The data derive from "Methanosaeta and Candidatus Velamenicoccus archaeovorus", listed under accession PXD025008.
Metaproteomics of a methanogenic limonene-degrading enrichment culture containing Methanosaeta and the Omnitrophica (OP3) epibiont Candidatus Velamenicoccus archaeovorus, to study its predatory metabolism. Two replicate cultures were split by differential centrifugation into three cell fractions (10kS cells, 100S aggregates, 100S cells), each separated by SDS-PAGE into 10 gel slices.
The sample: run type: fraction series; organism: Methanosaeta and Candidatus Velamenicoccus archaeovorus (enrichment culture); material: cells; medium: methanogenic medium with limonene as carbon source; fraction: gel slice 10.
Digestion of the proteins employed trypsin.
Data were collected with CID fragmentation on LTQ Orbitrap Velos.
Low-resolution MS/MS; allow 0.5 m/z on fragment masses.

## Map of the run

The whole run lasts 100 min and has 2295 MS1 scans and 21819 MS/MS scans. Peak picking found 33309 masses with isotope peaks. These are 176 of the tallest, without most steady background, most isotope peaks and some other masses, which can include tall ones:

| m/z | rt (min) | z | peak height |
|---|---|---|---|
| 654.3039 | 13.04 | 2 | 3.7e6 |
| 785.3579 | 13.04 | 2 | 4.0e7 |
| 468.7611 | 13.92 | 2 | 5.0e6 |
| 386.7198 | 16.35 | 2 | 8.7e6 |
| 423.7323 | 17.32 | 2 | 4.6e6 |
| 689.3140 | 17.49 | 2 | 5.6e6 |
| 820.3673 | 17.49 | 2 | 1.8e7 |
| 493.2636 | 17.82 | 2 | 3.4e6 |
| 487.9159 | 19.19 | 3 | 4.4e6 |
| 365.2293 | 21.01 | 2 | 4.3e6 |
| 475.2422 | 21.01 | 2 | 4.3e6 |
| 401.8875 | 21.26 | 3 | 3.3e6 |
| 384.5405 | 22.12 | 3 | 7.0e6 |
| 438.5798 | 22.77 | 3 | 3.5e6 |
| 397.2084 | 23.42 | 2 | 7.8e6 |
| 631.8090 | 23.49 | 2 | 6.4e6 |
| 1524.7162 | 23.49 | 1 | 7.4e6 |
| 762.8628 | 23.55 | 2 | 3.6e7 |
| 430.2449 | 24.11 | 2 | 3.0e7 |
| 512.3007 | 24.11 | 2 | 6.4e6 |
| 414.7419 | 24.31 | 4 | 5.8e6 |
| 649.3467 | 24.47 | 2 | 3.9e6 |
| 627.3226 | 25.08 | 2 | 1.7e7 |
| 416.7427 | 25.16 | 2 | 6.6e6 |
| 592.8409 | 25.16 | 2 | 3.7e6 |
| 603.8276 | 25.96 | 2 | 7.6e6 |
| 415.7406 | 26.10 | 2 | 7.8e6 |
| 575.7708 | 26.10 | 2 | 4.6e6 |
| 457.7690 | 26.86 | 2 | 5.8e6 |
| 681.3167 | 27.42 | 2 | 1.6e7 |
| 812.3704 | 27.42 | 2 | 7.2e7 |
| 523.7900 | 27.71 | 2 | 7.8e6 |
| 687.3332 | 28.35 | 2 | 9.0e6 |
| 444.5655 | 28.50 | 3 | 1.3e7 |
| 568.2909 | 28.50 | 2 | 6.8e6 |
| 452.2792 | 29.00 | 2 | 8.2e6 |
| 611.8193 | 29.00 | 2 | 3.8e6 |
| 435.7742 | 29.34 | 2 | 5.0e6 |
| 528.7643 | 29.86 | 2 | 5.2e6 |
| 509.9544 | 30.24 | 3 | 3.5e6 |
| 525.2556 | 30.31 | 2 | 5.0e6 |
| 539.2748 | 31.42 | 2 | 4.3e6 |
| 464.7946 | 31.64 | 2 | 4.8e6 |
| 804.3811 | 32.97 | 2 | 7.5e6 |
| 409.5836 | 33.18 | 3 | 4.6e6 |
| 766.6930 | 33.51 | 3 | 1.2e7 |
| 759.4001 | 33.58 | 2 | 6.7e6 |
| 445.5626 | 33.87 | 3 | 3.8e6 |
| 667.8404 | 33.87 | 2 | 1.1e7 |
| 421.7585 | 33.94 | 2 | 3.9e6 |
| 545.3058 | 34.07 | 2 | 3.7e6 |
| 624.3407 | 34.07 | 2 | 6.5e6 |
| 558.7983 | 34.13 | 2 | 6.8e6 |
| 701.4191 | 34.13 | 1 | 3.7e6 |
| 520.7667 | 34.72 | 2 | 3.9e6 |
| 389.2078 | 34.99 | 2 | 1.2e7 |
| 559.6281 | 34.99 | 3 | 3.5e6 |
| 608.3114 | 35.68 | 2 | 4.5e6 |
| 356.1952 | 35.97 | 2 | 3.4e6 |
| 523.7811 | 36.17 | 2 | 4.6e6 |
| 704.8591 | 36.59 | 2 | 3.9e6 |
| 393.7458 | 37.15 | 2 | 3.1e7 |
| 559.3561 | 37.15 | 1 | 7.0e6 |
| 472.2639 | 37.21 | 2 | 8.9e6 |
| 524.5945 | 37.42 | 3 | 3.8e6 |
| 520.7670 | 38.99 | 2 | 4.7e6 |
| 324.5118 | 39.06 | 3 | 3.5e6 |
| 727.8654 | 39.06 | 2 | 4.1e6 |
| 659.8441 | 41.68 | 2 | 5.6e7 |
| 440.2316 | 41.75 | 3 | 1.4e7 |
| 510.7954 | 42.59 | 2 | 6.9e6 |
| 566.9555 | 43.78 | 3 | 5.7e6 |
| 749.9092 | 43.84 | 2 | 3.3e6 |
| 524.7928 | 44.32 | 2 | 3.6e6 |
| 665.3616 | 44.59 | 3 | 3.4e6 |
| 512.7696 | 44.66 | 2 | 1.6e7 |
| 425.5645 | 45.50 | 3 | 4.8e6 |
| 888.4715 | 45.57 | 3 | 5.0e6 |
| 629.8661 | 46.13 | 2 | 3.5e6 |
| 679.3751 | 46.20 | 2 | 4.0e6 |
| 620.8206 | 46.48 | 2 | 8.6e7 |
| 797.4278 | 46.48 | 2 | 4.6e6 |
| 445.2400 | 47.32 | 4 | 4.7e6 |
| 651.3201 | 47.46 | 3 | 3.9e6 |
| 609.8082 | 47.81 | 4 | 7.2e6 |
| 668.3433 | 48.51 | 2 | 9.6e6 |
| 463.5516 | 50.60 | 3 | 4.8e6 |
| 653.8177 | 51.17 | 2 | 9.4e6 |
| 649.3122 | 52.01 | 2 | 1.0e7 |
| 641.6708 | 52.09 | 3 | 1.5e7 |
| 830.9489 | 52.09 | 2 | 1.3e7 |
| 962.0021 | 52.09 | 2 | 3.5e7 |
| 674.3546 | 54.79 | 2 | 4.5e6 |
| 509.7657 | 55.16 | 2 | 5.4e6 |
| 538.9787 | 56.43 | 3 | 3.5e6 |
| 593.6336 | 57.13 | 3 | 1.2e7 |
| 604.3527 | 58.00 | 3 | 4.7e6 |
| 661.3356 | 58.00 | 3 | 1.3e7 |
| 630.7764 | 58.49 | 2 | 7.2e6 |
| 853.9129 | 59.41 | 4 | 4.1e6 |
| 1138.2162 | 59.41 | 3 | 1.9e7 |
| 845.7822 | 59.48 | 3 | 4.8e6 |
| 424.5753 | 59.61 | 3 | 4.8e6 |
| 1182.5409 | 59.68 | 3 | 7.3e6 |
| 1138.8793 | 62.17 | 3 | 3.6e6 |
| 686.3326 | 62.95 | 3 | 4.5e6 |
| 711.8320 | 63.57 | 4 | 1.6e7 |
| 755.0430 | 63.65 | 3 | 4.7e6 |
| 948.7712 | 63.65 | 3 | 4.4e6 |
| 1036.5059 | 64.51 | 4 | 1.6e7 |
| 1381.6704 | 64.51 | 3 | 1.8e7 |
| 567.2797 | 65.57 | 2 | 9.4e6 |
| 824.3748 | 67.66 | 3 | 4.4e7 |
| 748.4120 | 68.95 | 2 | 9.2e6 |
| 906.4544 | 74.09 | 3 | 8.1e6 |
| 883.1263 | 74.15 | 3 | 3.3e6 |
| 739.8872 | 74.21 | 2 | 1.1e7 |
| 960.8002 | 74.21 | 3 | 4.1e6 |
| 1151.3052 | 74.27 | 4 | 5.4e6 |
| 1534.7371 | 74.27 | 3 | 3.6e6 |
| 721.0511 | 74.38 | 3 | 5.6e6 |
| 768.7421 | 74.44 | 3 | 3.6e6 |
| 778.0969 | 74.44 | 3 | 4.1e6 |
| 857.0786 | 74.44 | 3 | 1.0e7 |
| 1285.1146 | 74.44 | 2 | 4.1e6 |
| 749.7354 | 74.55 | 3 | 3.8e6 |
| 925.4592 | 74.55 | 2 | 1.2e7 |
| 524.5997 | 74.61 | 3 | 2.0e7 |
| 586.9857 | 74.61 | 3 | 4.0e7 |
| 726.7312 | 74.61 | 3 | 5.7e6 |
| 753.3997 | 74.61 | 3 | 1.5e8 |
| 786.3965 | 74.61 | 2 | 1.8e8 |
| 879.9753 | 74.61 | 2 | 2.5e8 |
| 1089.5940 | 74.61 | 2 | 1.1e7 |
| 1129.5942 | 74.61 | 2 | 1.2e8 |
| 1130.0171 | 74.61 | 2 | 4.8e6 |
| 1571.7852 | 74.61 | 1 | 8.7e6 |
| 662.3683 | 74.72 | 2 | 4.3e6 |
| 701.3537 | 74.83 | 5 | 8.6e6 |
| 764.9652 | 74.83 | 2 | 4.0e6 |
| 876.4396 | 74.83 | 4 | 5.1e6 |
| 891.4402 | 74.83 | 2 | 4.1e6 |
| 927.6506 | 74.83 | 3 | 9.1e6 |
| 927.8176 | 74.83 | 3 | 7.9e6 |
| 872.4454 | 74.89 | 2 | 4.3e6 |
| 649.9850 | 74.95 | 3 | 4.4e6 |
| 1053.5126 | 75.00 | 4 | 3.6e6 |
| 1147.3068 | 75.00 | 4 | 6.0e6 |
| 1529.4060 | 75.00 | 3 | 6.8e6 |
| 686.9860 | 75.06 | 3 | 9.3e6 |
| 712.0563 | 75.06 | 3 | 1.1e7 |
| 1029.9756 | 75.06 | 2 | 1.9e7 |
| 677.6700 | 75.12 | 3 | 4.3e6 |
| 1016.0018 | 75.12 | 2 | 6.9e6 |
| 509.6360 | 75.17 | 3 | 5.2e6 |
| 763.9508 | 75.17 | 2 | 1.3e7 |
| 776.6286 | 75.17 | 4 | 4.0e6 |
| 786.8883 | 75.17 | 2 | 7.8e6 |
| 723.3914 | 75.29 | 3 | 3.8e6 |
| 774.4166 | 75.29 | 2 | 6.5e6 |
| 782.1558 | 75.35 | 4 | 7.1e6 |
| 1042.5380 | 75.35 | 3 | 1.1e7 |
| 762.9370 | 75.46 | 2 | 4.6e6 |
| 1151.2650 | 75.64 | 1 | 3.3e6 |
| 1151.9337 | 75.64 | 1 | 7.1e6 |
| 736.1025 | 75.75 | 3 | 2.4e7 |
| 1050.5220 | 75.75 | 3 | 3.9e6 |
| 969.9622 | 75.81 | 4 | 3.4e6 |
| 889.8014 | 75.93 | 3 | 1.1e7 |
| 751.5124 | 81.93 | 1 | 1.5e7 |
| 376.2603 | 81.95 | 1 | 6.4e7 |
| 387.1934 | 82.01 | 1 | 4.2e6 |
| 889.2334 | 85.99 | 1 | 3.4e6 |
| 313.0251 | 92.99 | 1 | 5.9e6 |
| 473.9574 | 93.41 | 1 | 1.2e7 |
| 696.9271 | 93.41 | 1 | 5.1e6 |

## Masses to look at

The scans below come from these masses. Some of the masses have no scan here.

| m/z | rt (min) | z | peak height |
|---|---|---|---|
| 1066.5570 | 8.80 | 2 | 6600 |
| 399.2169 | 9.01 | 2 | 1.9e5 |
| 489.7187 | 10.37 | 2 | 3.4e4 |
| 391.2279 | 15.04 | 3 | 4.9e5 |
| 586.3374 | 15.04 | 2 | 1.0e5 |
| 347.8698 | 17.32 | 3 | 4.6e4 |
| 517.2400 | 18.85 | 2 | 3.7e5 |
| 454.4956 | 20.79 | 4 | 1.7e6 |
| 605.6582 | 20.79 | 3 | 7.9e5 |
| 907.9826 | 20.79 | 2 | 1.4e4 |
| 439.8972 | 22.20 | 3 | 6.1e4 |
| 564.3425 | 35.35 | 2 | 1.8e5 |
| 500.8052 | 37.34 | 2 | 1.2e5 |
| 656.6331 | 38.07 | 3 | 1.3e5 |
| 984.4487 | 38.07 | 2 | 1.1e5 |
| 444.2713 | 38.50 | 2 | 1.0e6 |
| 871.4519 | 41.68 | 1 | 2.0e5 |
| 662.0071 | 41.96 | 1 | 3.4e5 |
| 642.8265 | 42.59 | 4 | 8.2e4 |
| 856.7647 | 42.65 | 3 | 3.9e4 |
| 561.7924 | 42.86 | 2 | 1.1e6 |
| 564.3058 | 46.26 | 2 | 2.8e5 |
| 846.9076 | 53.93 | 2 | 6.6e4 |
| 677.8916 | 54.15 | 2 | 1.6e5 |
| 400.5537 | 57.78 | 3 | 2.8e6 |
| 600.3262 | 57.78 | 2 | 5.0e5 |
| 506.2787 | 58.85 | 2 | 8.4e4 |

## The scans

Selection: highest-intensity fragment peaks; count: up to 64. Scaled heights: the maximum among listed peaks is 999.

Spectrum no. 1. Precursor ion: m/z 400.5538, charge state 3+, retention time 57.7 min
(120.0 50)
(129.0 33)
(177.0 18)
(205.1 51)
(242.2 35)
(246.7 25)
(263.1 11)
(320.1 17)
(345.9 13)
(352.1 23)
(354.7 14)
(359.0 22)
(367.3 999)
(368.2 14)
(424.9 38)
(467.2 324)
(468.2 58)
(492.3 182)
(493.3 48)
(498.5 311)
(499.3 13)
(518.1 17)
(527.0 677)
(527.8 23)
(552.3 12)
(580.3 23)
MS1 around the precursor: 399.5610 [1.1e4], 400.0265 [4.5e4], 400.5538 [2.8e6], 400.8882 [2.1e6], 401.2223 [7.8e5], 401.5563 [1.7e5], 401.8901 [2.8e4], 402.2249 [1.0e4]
Possible identities:
1. FGFDLKPFTK, 99%
Matched peaks:
* 129.0 = y1-H2O
* 205.1 = b2
* 246.7 = y4^2+
* 352.1 = b3
* 367.3 = y6^2+
* 424.9 = y7^2+
* 467.2 = b4
* 468.2 = b4 13C
* 492.3 = y4
* 493.3 = y4 13C
* 498.5 = y8^2+
* 527.0 = y9^2+
* 580.3 = b5

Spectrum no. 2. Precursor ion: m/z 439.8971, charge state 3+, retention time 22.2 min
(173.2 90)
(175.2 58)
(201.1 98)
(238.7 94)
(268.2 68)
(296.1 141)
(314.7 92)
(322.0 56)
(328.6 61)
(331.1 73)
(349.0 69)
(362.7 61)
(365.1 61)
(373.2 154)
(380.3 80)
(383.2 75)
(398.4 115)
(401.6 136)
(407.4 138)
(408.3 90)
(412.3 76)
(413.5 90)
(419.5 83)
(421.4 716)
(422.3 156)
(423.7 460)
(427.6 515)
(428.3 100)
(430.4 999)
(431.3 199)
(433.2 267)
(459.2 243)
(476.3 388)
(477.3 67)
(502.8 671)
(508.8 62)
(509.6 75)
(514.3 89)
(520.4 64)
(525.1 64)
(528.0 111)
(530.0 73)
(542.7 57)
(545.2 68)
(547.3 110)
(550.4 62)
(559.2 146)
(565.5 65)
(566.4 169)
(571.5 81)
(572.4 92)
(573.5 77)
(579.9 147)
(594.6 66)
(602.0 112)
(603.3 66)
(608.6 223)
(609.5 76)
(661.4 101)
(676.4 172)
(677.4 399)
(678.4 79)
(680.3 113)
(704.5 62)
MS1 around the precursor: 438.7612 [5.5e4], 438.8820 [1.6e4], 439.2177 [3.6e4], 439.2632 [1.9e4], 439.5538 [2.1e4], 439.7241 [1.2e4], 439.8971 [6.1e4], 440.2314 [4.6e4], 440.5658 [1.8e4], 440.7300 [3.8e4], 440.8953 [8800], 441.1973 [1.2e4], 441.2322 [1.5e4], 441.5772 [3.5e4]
Possible identities:
1. EAISASREDLAR, 98%
Matched peaks:
* 173.2 = a2
* 175.2 = y1
* 201.1 = b2
* 296.1 = b3-H2O
* 373.2 = a4 or y10^3+
* 380.3 = y6^2+
* 383.2 = b4-H2O
* 423.7 = y7^2+
* 459.2 = y8^2+
* 502.8 = y9^2+
* 559.2 = b6 or y10^2+
* 572.4 = b11^2+
* 603.3 = y5

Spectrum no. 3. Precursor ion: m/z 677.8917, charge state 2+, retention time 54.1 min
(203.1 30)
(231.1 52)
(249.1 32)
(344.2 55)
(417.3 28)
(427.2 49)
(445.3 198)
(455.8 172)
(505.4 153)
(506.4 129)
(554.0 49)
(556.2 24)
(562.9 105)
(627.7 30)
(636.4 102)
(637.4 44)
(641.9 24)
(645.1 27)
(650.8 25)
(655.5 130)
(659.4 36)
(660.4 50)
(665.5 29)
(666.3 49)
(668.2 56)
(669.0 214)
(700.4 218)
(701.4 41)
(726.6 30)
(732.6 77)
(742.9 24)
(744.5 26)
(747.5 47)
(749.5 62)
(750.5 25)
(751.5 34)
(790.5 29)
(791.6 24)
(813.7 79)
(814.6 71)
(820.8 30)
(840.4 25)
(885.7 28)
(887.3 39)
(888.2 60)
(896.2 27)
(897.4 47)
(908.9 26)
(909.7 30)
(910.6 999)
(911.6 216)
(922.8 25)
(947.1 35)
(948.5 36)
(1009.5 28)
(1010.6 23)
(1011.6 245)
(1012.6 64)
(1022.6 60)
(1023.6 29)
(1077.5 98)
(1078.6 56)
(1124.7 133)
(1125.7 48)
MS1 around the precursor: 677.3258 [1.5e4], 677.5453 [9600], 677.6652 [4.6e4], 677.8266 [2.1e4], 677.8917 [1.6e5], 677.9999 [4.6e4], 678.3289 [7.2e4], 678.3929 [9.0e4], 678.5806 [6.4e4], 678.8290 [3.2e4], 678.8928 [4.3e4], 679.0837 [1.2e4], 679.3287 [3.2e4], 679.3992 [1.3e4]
Possible identities:
1. MVITPIPDTVIR, 90%
Matched peaks:
* 203.1 = a2
* 231.1 = b2
* 344.2 = b3
* 417.3 = a4
* 427.2 = b4-H2O
* 445.3 = b4
* 455.8 = y8^2+
* 562.9 = y10^2+
* 655.5 = b6
* 669.0 = prec-H2O^2+
* 700.4 = y6
* 701.4 = y6 13C
* 910.6 = y8
* 911.6 = y8 13C
* 1011.6 = y9
* 1012.6 = y9 13C
* 1124.7 = y10
* 1125.7 = y10 13C

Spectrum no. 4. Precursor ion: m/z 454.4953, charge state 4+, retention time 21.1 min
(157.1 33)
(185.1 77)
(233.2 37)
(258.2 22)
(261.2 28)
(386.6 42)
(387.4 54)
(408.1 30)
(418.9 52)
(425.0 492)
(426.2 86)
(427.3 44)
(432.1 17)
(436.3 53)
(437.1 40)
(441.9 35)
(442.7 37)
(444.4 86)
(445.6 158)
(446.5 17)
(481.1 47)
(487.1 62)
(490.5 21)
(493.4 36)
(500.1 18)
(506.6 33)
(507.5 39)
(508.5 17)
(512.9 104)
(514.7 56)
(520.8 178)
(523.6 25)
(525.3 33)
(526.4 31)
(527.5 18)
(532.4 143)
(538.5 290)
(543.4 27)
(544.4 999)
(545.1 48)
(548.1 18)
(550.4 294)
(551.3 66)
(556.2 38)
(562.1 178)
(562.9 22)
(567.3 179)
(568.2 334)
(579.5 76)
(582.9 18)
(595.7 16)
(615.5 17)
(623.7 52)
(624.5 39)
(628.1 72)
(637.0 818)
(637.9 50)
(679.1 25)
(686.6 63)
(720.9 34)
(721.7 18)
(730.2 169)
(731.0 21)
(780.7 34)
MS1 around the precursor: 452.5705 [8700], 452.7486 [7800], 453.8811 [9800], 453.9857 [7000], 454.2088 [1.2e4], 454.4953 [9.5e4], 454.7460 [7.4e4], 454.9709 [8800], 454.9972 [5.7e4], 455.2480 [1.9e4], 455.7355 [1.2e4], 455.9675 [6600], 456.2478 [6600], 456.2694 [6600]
Possible identities:
1. IAATSVDGSDRPLKEQK, 99%
Matched peaks:
* 185.1 = b2
* 425.0 = y11^3+
* 444.4 = b5
* 507.5 = y8^2+
* 520.8 = y14^3+
* 532.4 = y4
* 543.4 = b6
* 544.4 = y15^3+
* 568.2 = y16^3+
* 579.5 = y10^2+
* 637.0 = y11^2+
* 686.6 = y12^2+
* 730.2 = y13^2+
* 780.7 = y14^2+

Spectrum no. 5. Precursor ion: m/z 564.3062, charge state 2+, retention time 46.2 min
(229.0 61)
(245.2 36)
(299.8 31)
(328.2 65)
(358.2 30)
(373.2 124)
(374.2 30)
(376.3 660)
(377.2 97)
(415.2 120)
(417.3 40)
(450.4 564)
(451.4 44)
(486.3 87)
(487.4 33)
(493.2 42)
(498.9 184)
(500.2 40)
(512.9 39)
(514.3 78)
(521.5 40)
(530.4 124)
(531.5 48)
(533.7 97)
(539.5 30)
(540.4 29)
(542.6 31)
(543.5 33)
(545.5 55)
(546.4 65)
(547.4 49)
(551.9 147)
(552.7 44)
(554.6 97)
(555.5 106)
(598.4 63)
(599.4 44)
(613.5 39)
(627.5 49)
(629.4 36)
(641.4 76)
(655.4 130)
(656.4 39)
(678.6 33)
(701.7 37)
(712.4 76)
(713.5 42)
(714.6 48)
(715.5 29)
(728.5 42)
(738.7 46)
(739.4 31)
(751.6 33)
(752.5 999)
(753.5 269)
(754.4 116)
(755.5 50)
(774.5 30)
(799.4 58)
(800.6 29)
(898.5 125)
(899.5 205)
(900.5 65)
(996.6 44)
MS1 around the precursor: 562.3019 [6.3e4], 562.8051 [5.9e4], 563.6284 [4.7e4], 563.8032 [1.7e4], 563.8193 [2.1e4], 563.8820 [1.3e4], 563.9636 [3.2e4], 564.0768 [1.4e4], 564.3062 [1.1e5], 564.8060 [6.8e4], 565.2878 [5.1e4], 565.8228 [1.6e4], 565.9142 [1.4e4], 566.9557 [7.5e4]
Possible identities:
1. MPFPGPALAAR, 99%
Matched peaks:
* 358.2 = b3-H2O
* 376.3 = b3
* 377.2 = b3 13C
* 450.4 = y9^2+
* 498.9 = y10^2+
* 530.4 = b5
* 531.5 = b5 13C
* 555.5 = prec-H2O^2+
* 598.4 = y6
* 627.5 = b6
* 655.4 = y7
* 656.4 = y7 13C
* 752.5 = y8
* 753.5 = y8 13C
* 899.5 = y9
* 900.5 = y9 13C
* 996.6 = y10

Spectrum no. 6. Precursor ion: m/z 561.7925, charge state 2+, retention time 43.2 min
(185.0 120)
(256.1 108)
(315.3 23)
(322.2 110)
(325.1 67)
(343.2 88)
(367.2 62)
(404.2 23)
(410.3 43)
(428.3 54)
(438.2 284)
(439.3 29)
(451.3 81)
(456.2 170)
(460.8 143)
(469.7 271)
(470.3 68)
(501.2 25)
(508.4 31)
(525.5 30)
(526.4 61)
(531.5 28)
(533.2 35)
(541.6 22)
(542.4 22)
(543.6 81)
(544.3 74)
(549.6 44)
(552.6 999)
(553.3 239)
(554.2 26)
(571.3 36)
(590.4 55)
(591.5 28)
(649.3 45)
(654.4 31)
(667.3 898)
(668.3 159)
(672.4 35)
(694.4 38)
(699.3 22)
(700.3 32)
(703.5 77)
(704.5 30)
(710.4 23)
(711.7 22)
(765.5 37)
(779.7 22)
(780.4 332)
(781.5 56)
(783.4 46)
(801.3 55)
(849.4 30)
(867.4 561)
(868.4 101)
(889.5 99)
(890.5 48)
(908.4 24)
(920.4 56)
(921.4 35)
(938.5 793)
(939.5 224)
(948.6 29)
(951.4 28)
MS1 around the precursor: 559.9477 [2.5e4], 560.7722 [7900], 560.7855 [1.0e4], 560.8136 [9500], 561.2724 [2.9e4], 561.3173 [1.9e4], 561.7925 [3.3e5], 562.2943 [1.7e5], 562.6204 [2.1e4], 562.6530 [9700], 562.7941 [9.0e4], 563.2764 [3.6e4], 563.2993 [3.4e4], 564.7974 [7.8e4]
Possible identities:
1. ALASIDTEFR, 99%
Matched peaks:
* 185.0 = b2
* 256.1 = b3
* 315.3 = a4
* 322.2 = y2
* 325.1 = b4-H2O
* 343.2 = b4
* 428.3 = a5
* 438.2 = b5-H2O
* 439.3 = b5-H2O 13C
* 451.3 = y3
* 456.2 = b5
* 460.8 = y8-H2O^2+
* 469.7 = y8^2+
* 552.6 = prec-H2O^2+
* 571.3 = b6
* 649.3 = y5-H2O
* 654.4 = b7-H2O
* 667.3 = y5
* 668.3 = y5 13C
* 672.4 = b7
* 780.4 = y6
* 781.5 = y6 13C
* 783.4 = b8-H2O
* 801.3 = b8
* 849.4 = y7-H2O
* 867.4 = y7
* 868.4 = y7 13C
* 938.5 = y8
* 939.5 = y8 13C
* 948.6 = b9

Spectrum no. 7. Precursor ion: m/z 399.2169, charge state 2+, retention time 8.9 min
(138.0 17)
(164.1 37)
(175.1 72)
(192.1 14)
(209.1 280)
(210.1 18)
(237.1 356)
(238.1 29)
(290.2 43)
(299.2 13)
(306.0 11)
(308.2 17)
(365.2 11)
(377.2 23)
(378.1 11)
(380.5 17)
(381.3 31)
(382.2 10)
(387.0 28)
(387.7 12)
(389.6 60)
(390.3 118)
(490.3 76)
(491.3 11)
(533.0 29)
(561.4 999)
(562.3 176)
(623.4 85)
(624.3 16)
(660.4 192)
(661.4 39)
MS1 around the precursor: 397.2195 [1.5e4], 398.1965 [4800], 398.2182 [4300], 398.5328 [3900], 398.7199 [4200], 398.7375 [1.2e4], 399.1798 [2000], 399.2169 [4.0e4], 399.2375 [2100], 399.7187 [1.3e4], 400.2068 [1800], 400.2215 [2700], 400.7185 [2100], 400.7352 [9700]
Possible identities:
1. HVASLDR, 99%
Matched peaks:
* 175.1 = y1
* 209.1 = a2
* 237.1 = b2
* 377.2 = b4-H2O
* 390.3 = prec-H2O^2+
* 561.4 = y5
* 562.3 = y5 13C
* 623.4 = b6
* 624.3 = b6 13C
* 660.4 = y6
* 661.4 = y6 13C

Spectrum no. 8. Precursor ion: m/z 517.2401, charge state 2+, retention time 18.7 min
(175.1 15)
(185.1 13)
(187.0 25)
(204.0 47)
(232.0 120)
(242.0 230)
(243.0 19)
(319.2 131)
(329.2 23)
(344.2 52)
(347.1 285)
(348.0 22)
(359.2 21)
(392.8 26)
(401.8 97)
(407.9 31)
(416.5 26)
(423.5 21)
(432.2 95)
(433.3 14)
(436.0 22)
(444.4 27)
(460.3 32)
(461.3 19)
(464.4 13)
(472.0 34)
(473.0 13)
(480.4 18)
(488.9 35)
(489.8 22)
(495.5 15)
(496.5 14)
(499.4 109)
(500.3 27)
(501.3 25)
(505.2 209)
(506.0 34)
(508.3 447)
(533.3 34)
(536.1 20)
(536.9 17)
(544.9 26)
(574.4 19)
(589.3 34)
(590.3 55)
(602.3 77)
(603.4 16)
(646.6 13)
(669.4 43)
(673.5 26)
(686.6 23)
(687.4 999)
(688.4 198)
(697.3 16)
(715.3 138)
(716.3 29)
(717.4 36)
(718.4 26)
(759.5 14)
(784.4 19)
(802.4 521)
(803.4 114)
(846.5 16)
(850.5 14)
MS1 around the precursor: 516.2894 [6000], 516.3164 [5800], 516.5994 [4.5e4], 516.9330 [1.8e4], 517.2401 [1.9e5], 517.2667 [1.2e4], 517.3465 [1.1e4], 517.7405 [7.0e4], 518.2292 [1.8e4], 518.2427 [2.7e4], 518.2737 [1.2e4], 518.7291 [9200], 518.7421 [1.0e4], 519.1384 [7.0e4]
Possible identities:
1. GC[Propionamide]DPGTLSGR, 99%
Matched peaks:
* 175.1 = y1
* 204.0 = a2
* 232.0 = b2
* 319.2 = y3 or a3
* 329.2 = b3-H2O
* 344.2 = y7^2+
* 347.1 = b3
* 401.8 = y8^2+
* 432.2 = y4
* 433.3 = y4 13C
* 488.9 = y9^2+
* 508.3 = prec-H2O^2+
* 533.3 = y5
* 590.3 = y6
* 602.3 = b6
* 603.4 = b6 13C
* 669.4 = y7-H2O
* 687.4 = y7
* 688.4 = y7 13C
* 715.3 = b7
* 716.3 = b7 13C
* 802.4 = y8
* 803.4 = y8 13C

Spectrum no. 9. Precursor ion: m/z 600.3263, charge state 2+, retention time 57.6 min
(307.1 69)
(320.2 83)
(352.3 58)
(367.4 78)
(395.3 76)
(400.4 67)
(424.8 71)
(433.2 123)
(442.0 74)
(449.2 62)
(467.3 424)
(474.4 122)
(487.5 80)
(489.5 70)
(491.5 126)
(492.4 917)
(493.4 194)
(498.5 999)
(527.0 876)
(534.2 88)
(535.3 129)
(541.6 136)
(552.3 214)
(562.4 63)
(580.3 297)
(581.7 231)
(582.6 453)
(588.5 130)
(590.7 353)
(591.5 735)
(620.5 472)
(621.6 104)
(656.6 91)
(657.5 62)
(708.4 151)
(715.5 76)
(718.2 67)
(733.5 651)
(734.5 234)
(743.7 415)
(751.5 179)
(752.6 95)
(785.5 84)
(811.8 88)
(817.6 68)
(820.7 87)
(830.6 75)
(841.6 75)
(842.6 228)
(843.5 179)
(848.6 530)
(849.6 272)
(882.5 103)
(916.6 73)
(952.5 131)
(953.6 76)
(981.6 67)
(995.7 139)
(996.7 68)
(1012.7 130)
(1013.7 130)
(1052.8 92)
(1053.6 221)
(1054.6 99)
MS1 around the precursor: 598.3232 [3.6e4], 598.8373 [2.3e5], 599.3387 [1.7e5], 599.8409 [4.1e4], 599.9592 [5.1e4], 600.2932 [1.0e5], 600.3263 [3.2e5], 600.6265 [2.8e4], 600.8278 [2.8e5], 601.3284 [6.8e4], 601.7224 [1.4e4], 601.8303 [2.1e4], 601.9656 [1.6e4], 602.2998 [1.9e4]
Same neutral mass as scan 1, in a different charge state and at about the same time. Shared peaks include scan 1's b3, b4, b5, y4, y6^2+, y7^2+, y8^2+ and y9^2+.
Possible identities:
1. FGFDLKPFTK, 99%
Matched peaks:
* 352.3 = b3
* 367.4 = y6^2+
* 395.3 = y3
* 424.8 = y7^2+
* 449.2 = b4-H2O
* 467.3 = b4
* 474.4 = y4-H2O
* 492.4 = y4
* 493.4 = y4 13C
* 498.5 = y8^2+
* 527.0 = y9^2+
* 552.3 = a5
* 562.4 = b5-H2O
* 580.3 = b5
* 591.5 = prec-H2O^2+
* 620.5 = y5
* 621.6 = y5 13C
* 708.4 = b6
* 715.5 = y6-H2O
* 733.5 = y6
* 734.5 = y6 13C
* 830.6 = y7-H2O
* 848.6 = y7
* 849.6 = y7 13C
* 952.5 = b8
* 953.6 = b8 13C
* 995.7 = y8
* 996.7 = y8 13C
* 1052.8 = y9
* 1053.6 = b9
* 1054.6 = b9 13C

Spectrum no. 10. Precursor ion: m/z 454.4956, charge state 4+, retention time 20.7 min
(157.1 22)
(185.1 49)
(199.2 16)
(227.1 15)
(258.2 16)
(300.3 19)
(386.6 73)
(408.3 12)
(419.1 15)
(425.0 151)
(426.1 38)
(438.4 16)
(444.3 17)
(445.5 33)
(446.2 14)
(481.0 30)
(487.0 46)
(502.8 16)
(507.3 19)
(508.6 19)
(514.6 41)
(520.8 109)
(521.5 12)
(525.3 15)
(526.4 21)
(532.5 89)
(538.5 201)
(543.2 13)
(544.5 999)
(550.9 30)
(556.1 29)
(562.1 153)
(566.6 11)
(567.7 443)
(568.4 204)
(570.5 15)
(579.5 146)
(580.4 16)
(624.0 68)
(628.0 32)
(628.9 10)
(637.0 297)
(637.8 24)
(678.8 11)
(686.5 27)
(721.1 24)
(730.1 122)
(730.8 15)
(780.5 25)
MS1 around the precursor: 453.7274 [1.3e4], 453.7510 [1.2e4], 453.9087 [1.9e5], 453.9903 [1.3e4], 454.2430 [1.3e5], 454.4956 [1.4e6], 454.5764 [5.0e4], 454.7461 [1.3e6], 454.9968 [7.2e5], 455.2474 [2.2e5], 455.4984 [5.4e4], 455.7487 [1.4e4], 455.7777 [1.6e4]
Same precursor as scan 4 and at about the same time. Shared peaks include that scan's y11^2+, y11^3+, y12^2+, y13^2+, y14^2+, y14^3+, y15^3+ and y16^3+.
Possible identities:
1. IAATSVDGSDRPLKEQK, 99%
Matched peaks:
* 157.1 = a2
* 185.1 = b2
* 386.6 = y10^3+
* 425.0 = y11^3+
* 520.8 = y14^3+
* 532.5 = y4
* 538.5 = y15-H2O^3+
* 544.5 = y15^3+
* 550.9 = y9^2+
* 562.1 = y16-H2O^3+
* 568.4 = y16^3+
* 579.5 = y10^2+
* 628.0 = y11-H2O^2+
* 637.0 = y11^2+
* 686.5 = y12^2+
* 730.1 = y13^2+
* 780.5 = y14^2+

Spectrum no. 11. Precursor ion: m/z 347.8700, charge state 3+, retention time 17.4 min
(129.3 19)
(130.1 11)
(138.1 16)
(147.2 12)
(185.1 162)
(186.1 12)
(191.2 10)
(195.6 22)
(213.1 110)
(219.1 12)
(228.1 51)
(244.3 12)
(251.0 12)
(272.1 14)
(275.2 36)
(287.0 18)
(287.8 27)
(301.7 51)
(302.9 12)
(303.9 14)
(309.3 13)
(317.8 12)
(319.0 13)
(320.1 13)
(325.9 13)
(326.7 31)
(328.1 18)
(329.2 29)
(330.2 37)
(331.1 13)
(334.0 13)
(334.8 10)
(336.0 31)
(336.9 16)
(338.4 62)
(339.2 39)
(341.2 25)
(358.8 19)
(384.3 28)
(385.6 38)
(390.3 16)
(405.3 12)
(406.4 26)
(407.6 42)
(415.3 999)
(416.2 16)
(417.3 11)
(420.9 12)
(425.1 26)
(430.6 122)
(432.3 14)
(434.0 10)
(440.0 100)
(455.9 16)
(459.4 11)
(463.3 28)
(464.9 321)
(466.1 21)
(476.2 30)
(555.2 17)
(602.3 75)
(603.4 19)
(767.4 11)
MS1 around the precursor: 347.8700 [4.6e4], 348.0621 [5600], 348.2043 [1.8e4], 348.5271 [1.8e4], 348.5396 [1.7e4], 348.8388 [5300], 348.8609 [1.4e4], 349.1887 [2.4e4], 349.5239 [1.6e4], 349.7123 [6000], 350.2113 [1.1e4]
Possible identities:
1. IVLNPDDKK, 99%
Matched peaks:
* 185.1 = a2
* 213.1 = b2
* 275.2 = y2
* 301.7 = y5^2+
* 326.7 = b6^2+
* 384.3 = b7^2+
* 415.3 = y7^2+
* 464.9 = y8^2+
* 602.3 = y5
* 603.4 = y5 13C

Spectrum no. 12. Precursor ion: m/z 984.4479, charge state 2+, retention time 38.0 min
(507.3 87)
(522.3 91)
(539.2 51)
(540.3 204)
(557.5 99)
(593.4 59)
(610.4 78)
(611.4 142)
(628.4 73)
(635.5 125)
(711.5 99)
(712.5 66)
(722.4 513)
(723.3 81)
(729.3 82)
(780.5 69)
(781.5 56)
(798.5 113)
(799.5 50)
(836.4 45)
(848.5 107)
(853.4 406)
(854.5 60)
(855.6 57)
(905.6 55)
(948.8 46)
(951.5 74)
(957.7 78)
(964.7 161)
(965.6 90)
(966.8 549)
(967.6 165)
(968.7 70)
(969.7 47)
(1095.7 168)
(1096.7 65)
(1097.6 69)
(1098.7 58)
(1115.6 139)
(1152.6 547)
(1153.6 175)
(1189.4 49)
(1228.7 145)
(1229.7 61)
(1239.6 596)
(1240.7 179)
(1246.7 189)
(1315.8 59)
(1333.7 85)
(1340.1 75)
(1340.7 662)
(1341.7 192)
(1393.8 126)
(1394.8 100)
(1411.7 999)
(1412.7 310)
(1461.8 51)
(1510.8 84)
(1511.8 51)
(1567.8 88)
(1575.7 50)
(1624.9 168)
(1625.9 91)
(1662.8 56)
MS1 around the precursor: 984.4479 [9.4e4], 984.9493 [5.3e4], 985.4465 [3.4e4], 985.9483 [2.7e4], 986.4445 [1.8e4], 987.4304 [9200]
Possible identities:
1. ASNAGGVATSGLEMSQNSMR, 99%
Matched peaks:
* 507.3 = y4
* 539.2 = b7-H2O
* 540.3 = b7-NH3
* 557.5 = b7
* 610.4 = b8-H2O
* 611.4 = b8-NH3
* 628.4 = b8
* 635.5 = y5
* 711.5 = b9-H2O
* 722.4 = y6
* 723.3 = y6 13C
* 729.3 = b9
* 798.5 = b10-H2O
* 836.4 = y7-NH3
* 848.5 = y17^2+
* 853.4 = y7
* 854.5 = y7 13C
* 905.6 = y18^2+
* 1095.7 = y9
* 1096.7 = y9 13C
* 1097.6 = b13-H2O
* 1115.6 = b13
* 1152.6 = y10
* 1153.6 = y10 13C
* 1228.7 = b14-H2O
* 1239.6 = y11
* 1240.7 = y11 13C
* 1246.7 = b14
* 1315.8 = b15-H2O
* 1333.7 = b15
* 1340.7 = y12
* 1341.7 = y12 13C
* 1393.8 = y13-H2O
* 1394.8 = y13-H2O 13C
* 1411.7 = y13
* 1412.7 = y13 13C
* 1461.8 = b16
* 1510.8 = y14
* 1511.8 = y14 13C
* 1567.8 = y15
* 1575.7 = b17
* 1624.9 = y16
* 1625.9 = y16 13C
* 1662.8 = b18

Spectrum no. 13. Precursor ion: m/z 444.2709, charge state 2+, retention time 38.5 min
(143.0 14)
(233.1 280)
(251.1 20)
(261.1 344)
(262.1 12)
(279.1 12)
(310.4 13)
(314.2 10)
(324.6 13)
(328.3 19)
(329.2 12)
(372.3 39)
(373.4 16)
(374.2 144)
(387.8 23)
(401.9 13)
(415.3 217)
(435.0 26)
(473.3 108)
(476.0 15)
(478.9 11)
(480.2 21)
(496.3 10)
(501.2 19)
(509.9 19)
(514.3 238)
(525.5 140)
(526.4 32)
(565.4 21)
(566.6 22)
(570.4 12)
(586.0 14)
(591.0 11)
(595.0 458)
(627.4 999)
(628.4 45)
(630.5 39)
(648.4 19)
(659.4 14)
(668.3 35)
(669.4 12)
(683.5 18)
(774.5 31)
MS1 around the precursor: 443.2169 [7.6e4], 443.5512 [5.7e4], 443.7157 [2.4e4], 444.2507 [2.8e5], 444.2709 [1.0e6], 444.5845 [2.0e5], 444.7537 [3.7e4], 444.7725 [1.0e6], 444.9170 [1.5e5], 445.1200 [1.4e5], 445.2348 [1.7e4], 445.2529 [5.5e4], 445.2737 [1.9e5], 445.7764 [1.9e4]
Possible identities:
1. LFIVPGNK, 99%
Matched peaks:
* 233.1 = a2
* 261.1 = y2 or b2
* 374.2 = b3
* 387.8 = y7^2+
* 415.3 = y4
* 473.3 = b4
* 514.3 = y5
* 627.4 = y6
* 628.4 = y6 13C
* 774.5 = y7

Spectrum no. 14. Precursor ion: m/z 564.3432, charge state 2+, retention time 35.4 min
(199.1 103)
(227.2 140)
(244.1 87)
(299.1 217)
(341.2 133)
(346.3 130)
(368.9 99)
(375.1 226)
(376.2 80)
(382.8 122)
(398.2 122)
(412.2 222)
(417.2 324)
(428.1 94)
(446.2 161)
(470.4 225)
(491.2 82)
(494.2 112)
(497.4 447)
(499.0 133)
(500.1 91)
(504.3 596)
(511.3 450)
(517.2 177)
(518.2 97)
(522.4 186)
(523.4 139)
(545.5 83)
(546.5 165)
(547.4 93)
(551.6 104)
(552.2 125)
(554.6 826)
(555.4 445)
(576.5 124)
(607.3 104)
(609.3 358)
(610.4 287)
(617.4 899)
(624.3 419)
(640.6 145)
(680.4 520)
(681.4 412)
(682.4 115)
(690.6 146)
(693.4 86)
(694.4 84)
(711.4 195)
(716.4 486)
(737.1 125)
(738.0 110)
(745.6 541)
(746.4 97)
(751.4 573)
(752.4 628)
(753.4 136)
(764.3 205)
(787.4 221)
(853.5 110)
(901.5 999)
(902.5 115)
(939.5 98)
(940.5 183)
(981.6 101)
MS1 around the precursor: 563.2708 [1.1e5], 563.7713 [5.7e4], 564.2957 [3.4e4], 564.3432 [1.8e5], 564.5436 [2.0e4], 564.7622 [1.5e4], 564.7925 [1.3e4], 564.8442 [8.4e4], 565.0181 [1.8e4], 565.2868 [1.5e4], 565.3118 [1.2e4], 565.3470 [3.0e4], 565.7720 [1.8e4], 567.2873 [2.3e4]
Possible identities:
1. IINAVLSAAQK, 99%
Matched peaks:
* 199.1 = a2
* 227.2 = b2
* 341.2 = b3
* 346.3 = y3
* 412.2 = b4
* 417.2 = y4
* 504.3 = y5
* 511.3 = b5
* 607.3 = b6-NH3
* 617.4 = y6
* 624.3 = b6
* 693.4 = b7-H2O
* 711.4 = b7
* 716.4 = y7
* 787.4 = y8
* 853.5 = b9
* 901.5 = y9
* 902.5 = y9 13C
* 981.6 = b10

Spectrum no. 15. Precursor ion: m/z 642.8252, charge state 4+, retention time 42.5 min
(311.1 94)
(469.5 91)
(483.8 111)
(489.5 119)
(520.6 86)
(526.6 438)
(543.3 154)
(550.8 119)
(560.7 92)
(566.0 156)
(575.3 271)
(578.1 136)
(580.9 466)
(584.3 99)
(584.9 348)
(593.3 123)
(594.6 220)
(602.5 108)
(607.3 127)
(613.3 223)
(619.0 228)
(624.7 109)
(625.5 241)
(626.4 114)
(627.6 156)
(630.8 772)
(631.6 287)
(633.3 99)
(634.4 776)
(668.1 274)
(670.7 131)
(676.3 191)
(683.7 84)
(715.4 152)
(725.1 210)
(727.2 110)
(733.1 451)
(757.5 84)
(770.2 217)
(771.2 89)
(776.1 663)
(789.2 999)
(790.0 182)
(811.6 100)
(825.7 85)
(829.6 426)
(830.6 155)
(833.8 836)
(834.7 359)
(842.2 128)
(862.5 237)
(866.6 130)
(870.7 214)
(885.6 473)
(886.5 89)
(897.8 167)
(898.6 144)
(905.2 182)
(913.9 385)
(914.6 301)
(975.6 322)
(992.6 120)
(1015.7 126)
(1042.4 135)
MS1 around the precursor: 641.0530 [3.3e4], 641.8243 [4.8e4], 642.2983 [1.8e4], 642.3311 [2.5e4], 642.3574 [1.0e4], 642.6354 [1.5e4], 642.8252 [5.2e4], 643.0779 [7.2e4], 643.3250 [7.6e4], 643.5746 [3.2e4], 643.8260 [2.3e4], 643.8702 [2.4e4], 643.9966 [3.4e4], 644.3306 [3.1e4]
Possible identities:
1. NRKPAQEIYSFNQYNATGLEPK, 99%
Matched peaks:
* 469.5 = b8^2+
* 526.6 = b13^3+
* 543.3 = y5
* 550.8 = b9^2+
* 580.9 = b14^3+
* 594.6 = b10^2+
* 668.1 = b11^2+
* 715.4 = y7
* 725.1 = b12^2+
* 733.1 = b19^3+
* 776.1 = b20^3+
* 789.2 = b13^2+
* 829.6 = y8
* 830.6 = y8 13C
* 870.7 = b14^2+
* 992.6 = y9 or y17-H2O^2+

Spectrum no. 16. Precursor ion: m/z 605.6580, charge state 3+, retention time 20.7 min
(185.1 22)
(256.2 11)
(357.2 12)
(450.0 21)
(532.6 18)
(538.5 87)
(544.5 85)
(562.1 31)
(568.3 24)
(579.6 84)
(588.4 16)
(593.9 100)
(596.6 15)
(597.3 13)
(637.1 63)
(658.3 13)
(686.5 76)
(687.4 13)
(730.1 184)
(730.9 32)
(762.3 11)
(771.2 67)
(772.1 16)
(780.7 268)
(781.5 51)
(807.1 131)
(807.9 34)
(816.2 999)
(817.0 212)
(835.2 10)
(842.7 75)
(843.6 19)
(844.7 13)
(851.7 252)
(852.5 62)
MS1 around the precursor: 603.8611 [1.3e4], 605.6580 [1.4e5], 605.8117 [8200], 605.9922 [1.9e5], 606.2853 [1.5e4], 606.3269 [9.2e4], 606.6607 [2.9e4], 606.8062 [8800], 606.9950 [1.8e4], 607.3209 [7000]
The same neutral mass as scan 4, in a different charge state and at about the same time. The peaks in common include that scan's b2, y10^2+, y11^2+, y12^2+, y13^2+, y14^2+, y15^3+ and y16^3+.
Possible identities:
1. IAATSVDGSDRPLKEQK, 99%
Matched peaks:
* 185.1 = b2
* 450.0 = y7^2+
* 538.5 = y15-H2O^3+
* 544.5 = y15^3+
* 568.3 = y16^3+
* 579.6 = y10^2+
* 637.1 = y11^2+
* 686.5 = y12^2+
* 730.1 = y13^2+
* 780.7 = y14^2+
* 807.1 = y15-H2O^2+
* 816.2 = y15^2+
* 842.7 = y16-H2O^2+
* 851.7 = y16^2+

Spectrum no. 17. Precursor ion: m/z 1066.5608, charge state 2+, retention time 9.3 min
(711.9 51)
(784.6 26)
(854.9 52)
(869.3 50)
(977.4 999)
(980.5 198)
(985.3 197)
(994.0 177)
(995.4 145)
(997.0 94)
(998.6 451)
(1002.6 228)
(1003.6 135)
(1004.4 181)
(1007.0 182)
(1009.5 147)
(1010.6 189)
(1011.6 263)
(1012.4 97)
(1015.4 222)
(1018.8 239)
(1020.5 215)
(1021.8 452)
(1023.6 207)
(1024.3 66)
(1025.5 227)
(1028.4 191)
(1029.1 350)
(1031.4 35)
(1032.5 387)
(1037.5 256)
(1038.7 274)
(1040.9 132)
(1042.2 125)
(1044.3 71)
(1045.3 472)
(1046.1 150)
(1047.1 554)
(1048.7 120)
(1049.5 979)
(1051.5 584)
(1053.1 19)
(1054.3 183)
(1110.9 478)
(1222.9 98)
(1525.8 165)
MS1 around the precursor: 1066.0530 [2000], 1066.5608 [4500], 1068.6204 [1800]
Possible identities: not identified

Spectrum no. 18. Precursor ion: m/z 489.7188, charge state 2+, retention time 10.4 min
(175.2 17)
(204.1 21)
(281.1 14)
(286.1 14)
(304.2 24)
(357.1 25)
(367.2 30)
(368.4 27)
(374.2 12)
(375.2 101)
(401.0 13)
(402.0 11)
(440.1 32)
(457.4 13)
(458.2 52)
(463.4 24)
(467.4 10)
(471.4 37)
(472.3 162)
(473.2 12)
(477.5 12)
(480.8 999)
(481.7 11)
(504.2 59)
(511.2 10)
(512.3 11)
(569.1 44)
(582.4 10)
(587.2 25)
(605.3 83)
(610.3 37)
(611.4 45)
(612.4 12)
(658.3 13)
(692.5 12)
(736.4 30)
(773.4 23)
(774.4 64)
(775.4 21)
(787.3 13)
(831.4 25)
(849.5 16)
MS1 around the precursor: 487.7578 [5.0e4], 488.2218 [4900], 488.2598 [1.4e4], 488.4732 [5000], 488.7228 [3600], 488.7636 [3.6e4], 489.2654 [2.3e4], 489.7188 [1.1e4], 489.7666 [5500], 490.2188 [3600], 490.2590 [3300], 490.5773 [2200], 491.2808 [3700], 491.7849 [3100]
Possible identities:
1. QNMTEAER, 99%
Matched peaks:
* 175.2 = y1
* 304.2 = y2
* 357.1 = b3-NH3
* 375.2 = y3
* 458.2 = b4-NH3
* 480.8 = prec-H2O^2+
* 504.2 = y4
* 605.3 = y5
* 736.4 = y6

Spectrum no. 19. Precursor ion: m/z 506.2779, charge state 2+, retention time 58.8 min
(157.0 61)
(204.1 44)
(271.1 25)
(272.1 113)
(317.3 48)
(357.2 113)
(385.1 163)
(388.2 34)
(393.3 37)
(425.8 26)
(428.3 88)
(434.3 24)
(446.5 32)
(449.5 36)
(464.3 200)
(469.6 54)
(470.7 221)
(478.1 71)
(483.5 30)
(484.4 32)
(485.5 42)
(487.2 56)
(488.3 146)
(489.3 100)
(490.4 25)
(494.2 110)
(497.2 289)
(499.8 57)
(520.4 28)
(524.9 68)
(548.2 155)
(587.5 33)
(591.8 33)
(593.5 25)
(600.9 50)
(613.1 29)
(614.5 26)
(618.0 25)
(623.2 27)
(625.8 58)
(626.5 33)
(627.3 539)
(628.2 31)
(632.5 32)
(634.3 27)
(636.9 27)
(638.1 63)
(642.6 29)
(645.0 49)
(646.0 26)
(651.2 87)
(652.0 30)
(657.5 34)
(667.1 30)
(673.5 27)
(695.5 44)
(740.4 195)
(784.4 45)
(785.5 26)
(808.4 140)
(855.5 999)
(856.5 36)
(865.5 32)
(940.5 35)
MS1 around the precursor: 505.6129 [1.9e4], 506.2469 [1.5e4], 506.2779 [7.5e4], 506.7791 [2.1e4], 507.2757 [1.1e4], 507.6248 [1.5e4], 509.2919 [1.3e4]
Possible identities:
1. GVDLYFLGK, 99%
Matched peaks:
* 157.0 = b2
* 204.1 = y2
* 272.1 = b3
* 317.3 = y3
* 385.1 = b4
* 428.3 = y7^2+
* 464.3 = y4
* 497.2 = prec-H2O^2+
* 548.2 = b5
* 627.3 = y5
* 628.2 = y5 13C
* 695.5 = b6
* 740.4 = y6
* 808.4 = b7
* 855.5 = y7
* 856.5 = y7 13C
* 865.5 = b8

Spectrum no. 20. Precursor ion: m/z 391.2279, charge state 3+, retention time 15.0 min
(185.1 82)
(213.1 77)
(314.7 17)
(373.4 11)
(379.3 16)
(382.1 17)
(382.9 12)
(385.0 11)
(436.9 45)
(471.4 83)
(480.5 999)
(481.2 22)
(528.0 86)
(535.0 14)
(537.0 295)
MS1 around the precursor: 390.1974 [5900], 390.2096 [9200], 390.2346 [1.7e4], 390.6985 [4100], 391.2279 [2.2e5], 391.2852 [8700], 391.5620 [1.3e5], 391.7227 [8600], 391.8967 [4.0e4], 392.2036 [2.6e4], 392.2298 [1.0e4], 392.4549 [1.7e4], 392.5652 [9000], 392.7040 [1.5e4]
Possible identities:
1. VLSWNRVAAR, 85%
2. another sequence or form, 15%
Matched peaks:
* 185.1 = a2
* 213.1 = b2
* 436.9 = y7^2+
* 471.4 = y8-H2O^2+
* 480.5 = y8^2+
* 528.0 = y9-H2O^2+
* 537.0 = y9^2+

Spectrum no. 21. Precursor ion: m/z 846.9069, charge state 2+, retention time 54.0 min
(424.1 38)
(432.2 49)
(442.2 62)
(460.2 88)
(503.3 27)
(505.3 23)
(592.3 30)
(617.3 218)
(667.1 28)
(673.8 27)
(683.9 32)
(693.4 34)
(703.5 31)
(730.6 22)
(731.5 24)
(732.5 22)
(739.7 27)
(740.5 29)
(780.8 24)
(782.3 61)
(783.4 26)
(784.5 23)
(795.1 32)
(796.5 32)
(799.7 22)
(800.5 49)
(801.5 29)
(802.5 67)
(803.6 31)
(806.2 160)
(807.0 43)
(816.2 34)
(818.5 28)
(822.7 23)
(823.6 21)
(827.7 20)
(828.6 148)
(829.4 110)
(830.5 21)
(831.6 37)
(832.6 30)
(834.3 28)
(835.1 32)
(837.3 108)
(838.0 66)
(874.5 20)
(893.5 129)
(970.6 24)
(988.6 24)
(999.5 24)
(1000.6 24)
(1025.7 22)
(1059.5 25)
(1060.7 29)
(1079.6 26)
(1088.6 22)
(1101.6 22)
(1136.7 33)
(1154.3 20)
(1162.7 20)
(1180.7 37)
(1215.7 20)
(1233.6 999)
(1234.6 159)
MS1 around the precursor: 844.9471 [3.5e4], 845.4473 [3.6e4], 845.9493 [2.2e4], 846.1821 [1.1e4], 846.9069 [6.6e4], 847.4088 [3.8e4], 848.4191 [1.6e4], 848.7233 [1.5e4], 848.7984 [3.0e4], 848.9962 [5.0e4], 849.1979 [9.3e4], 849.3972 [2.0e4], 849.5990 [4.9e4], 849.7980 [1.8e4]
Possible identities:
1. SSDGLPGWSLTSSGDVK, 99%
Matched peaks:
* 432.2 = a5
* 442.2 = b5-H2O
* 460.2 = b5
* 505.3 = y5
* 592.3 = y6
* 617.3 = y12^2+
* 693.4 = y7
* 782.3 = b8-H2O
* 783.4 = b8-H2O 13C
* 800.5 = b8
* 801.5 = b8 13C
* 806.2 = y8
* 893.5 = y9
* 1079.6 = y10
* 1101.6 = b11
* 1136.7 = y11
* 1215.7 = y12-H2O
* 1233.6 = y12
* 1234.6 = y12 13C

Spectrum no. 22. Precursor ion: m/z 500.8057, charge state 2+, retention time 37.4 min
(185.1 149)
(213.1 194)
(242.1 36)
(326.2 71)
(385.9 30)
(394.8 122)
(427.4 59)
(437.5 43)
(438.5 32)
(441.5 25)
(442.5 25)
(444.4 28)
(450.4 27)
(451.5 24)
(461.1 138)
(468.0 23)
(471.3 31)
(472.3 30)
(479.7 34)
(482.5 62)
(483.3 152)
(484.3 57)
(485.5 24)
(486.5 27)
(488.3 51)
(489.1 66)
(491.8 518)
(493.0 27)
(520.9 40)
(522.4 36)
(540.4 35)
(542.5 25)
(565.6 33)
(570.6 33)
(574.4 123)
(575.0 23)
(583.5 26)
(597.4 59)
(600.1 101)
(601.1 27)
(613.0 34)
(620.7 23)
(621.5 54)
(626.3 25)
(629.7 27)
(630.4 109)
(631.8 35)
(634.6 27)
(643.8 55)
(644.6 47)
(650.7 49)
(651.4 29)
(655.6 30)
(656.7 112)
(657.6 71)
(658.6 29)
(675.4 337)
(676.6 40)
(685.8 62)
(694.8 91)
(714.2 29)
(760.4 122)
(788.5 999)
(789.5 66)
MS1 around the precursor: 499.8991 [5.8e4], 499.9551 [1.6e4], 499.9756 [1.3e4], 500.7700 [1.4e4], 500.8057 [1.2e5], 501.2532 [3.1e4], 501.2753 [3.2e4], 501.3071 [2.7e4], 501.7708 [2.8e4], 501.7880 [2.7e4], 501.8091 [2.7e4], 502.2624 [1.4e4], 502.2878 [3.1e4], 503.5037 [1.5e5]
Possible identities:
1. VILTLDQAK, 99%
Matched peaks:
* 185.1 = a2
* 213.1 = b2
* 326.2 = b3
* 394.8 = y7^2+
* 427.4 = b4
* 461.1 = y4
* 491.8 = prec-H2O^2+
* 522.4 = b5-H2O
* 540.4 = b5
* 574.4 = y5
* 675.4 = y6
* 676.6 = y6 13C
* 788.5 = y7
* 789.5 = y7 13C

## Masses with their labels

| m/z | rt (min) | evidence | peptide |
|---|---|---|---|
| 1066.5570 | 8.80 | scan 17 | not assigned |
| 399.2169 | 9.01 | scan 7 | HVASLDR |
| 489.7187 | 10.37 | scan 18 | QNMTEAER |
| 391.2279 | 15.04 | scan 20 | VLSWNRVAAR |
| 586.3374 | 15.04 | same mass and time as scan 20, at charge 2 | VLSWNRVAAR |
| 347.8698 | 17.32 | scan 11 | IVLNPDDKK |
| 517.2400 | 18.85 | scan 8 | GC[Propionamide]DPGTLSGR |
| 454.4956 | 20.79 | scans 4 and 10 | IAATSVDGSDRPLKEQK |
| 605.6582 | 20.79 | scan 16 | IAATSVDGSDRPLKEQK |
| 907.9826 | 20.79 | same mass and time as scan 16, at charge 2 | IAATSVDGSDRPLKEQK |
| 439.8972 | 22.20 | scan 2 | EAISASREDLAR |
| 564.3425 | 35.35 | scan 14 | IINAVLSAAQK |
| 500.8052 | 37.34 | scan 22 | VILTLDQAK |
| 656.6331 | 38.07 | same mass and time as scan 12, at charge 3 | ASNAGGVATSGLEMSQNSMR |
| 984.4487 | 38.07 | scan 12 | ASNAGGVATSGLEMSQNSMR |
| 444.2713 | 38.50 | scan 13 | LFIVPGNK |
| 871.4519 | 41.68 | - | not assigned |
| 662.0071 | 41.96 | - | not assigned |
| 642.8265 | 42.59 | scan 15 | NRKPAQEIYSFNQYNATGLEPK |
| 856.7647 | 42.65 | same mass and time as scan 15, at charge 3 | NRKPAQEIYSFNQYNATGLEPK |
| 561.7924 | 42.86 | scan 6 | ALASIDTEFR |
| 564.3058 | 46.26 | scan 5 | MPFPGPALAAR |
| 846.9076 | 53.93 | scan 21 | SSDGLPGWSLTSSGDVK |
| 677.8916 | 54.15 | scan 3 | MVITPIPDTVIR |
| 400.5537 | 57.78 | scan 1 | FGFDLKPFTK |
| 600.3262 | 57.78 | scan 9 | FGFDLKPFTK |
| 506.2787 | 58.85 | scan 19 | GVDLYFLGK |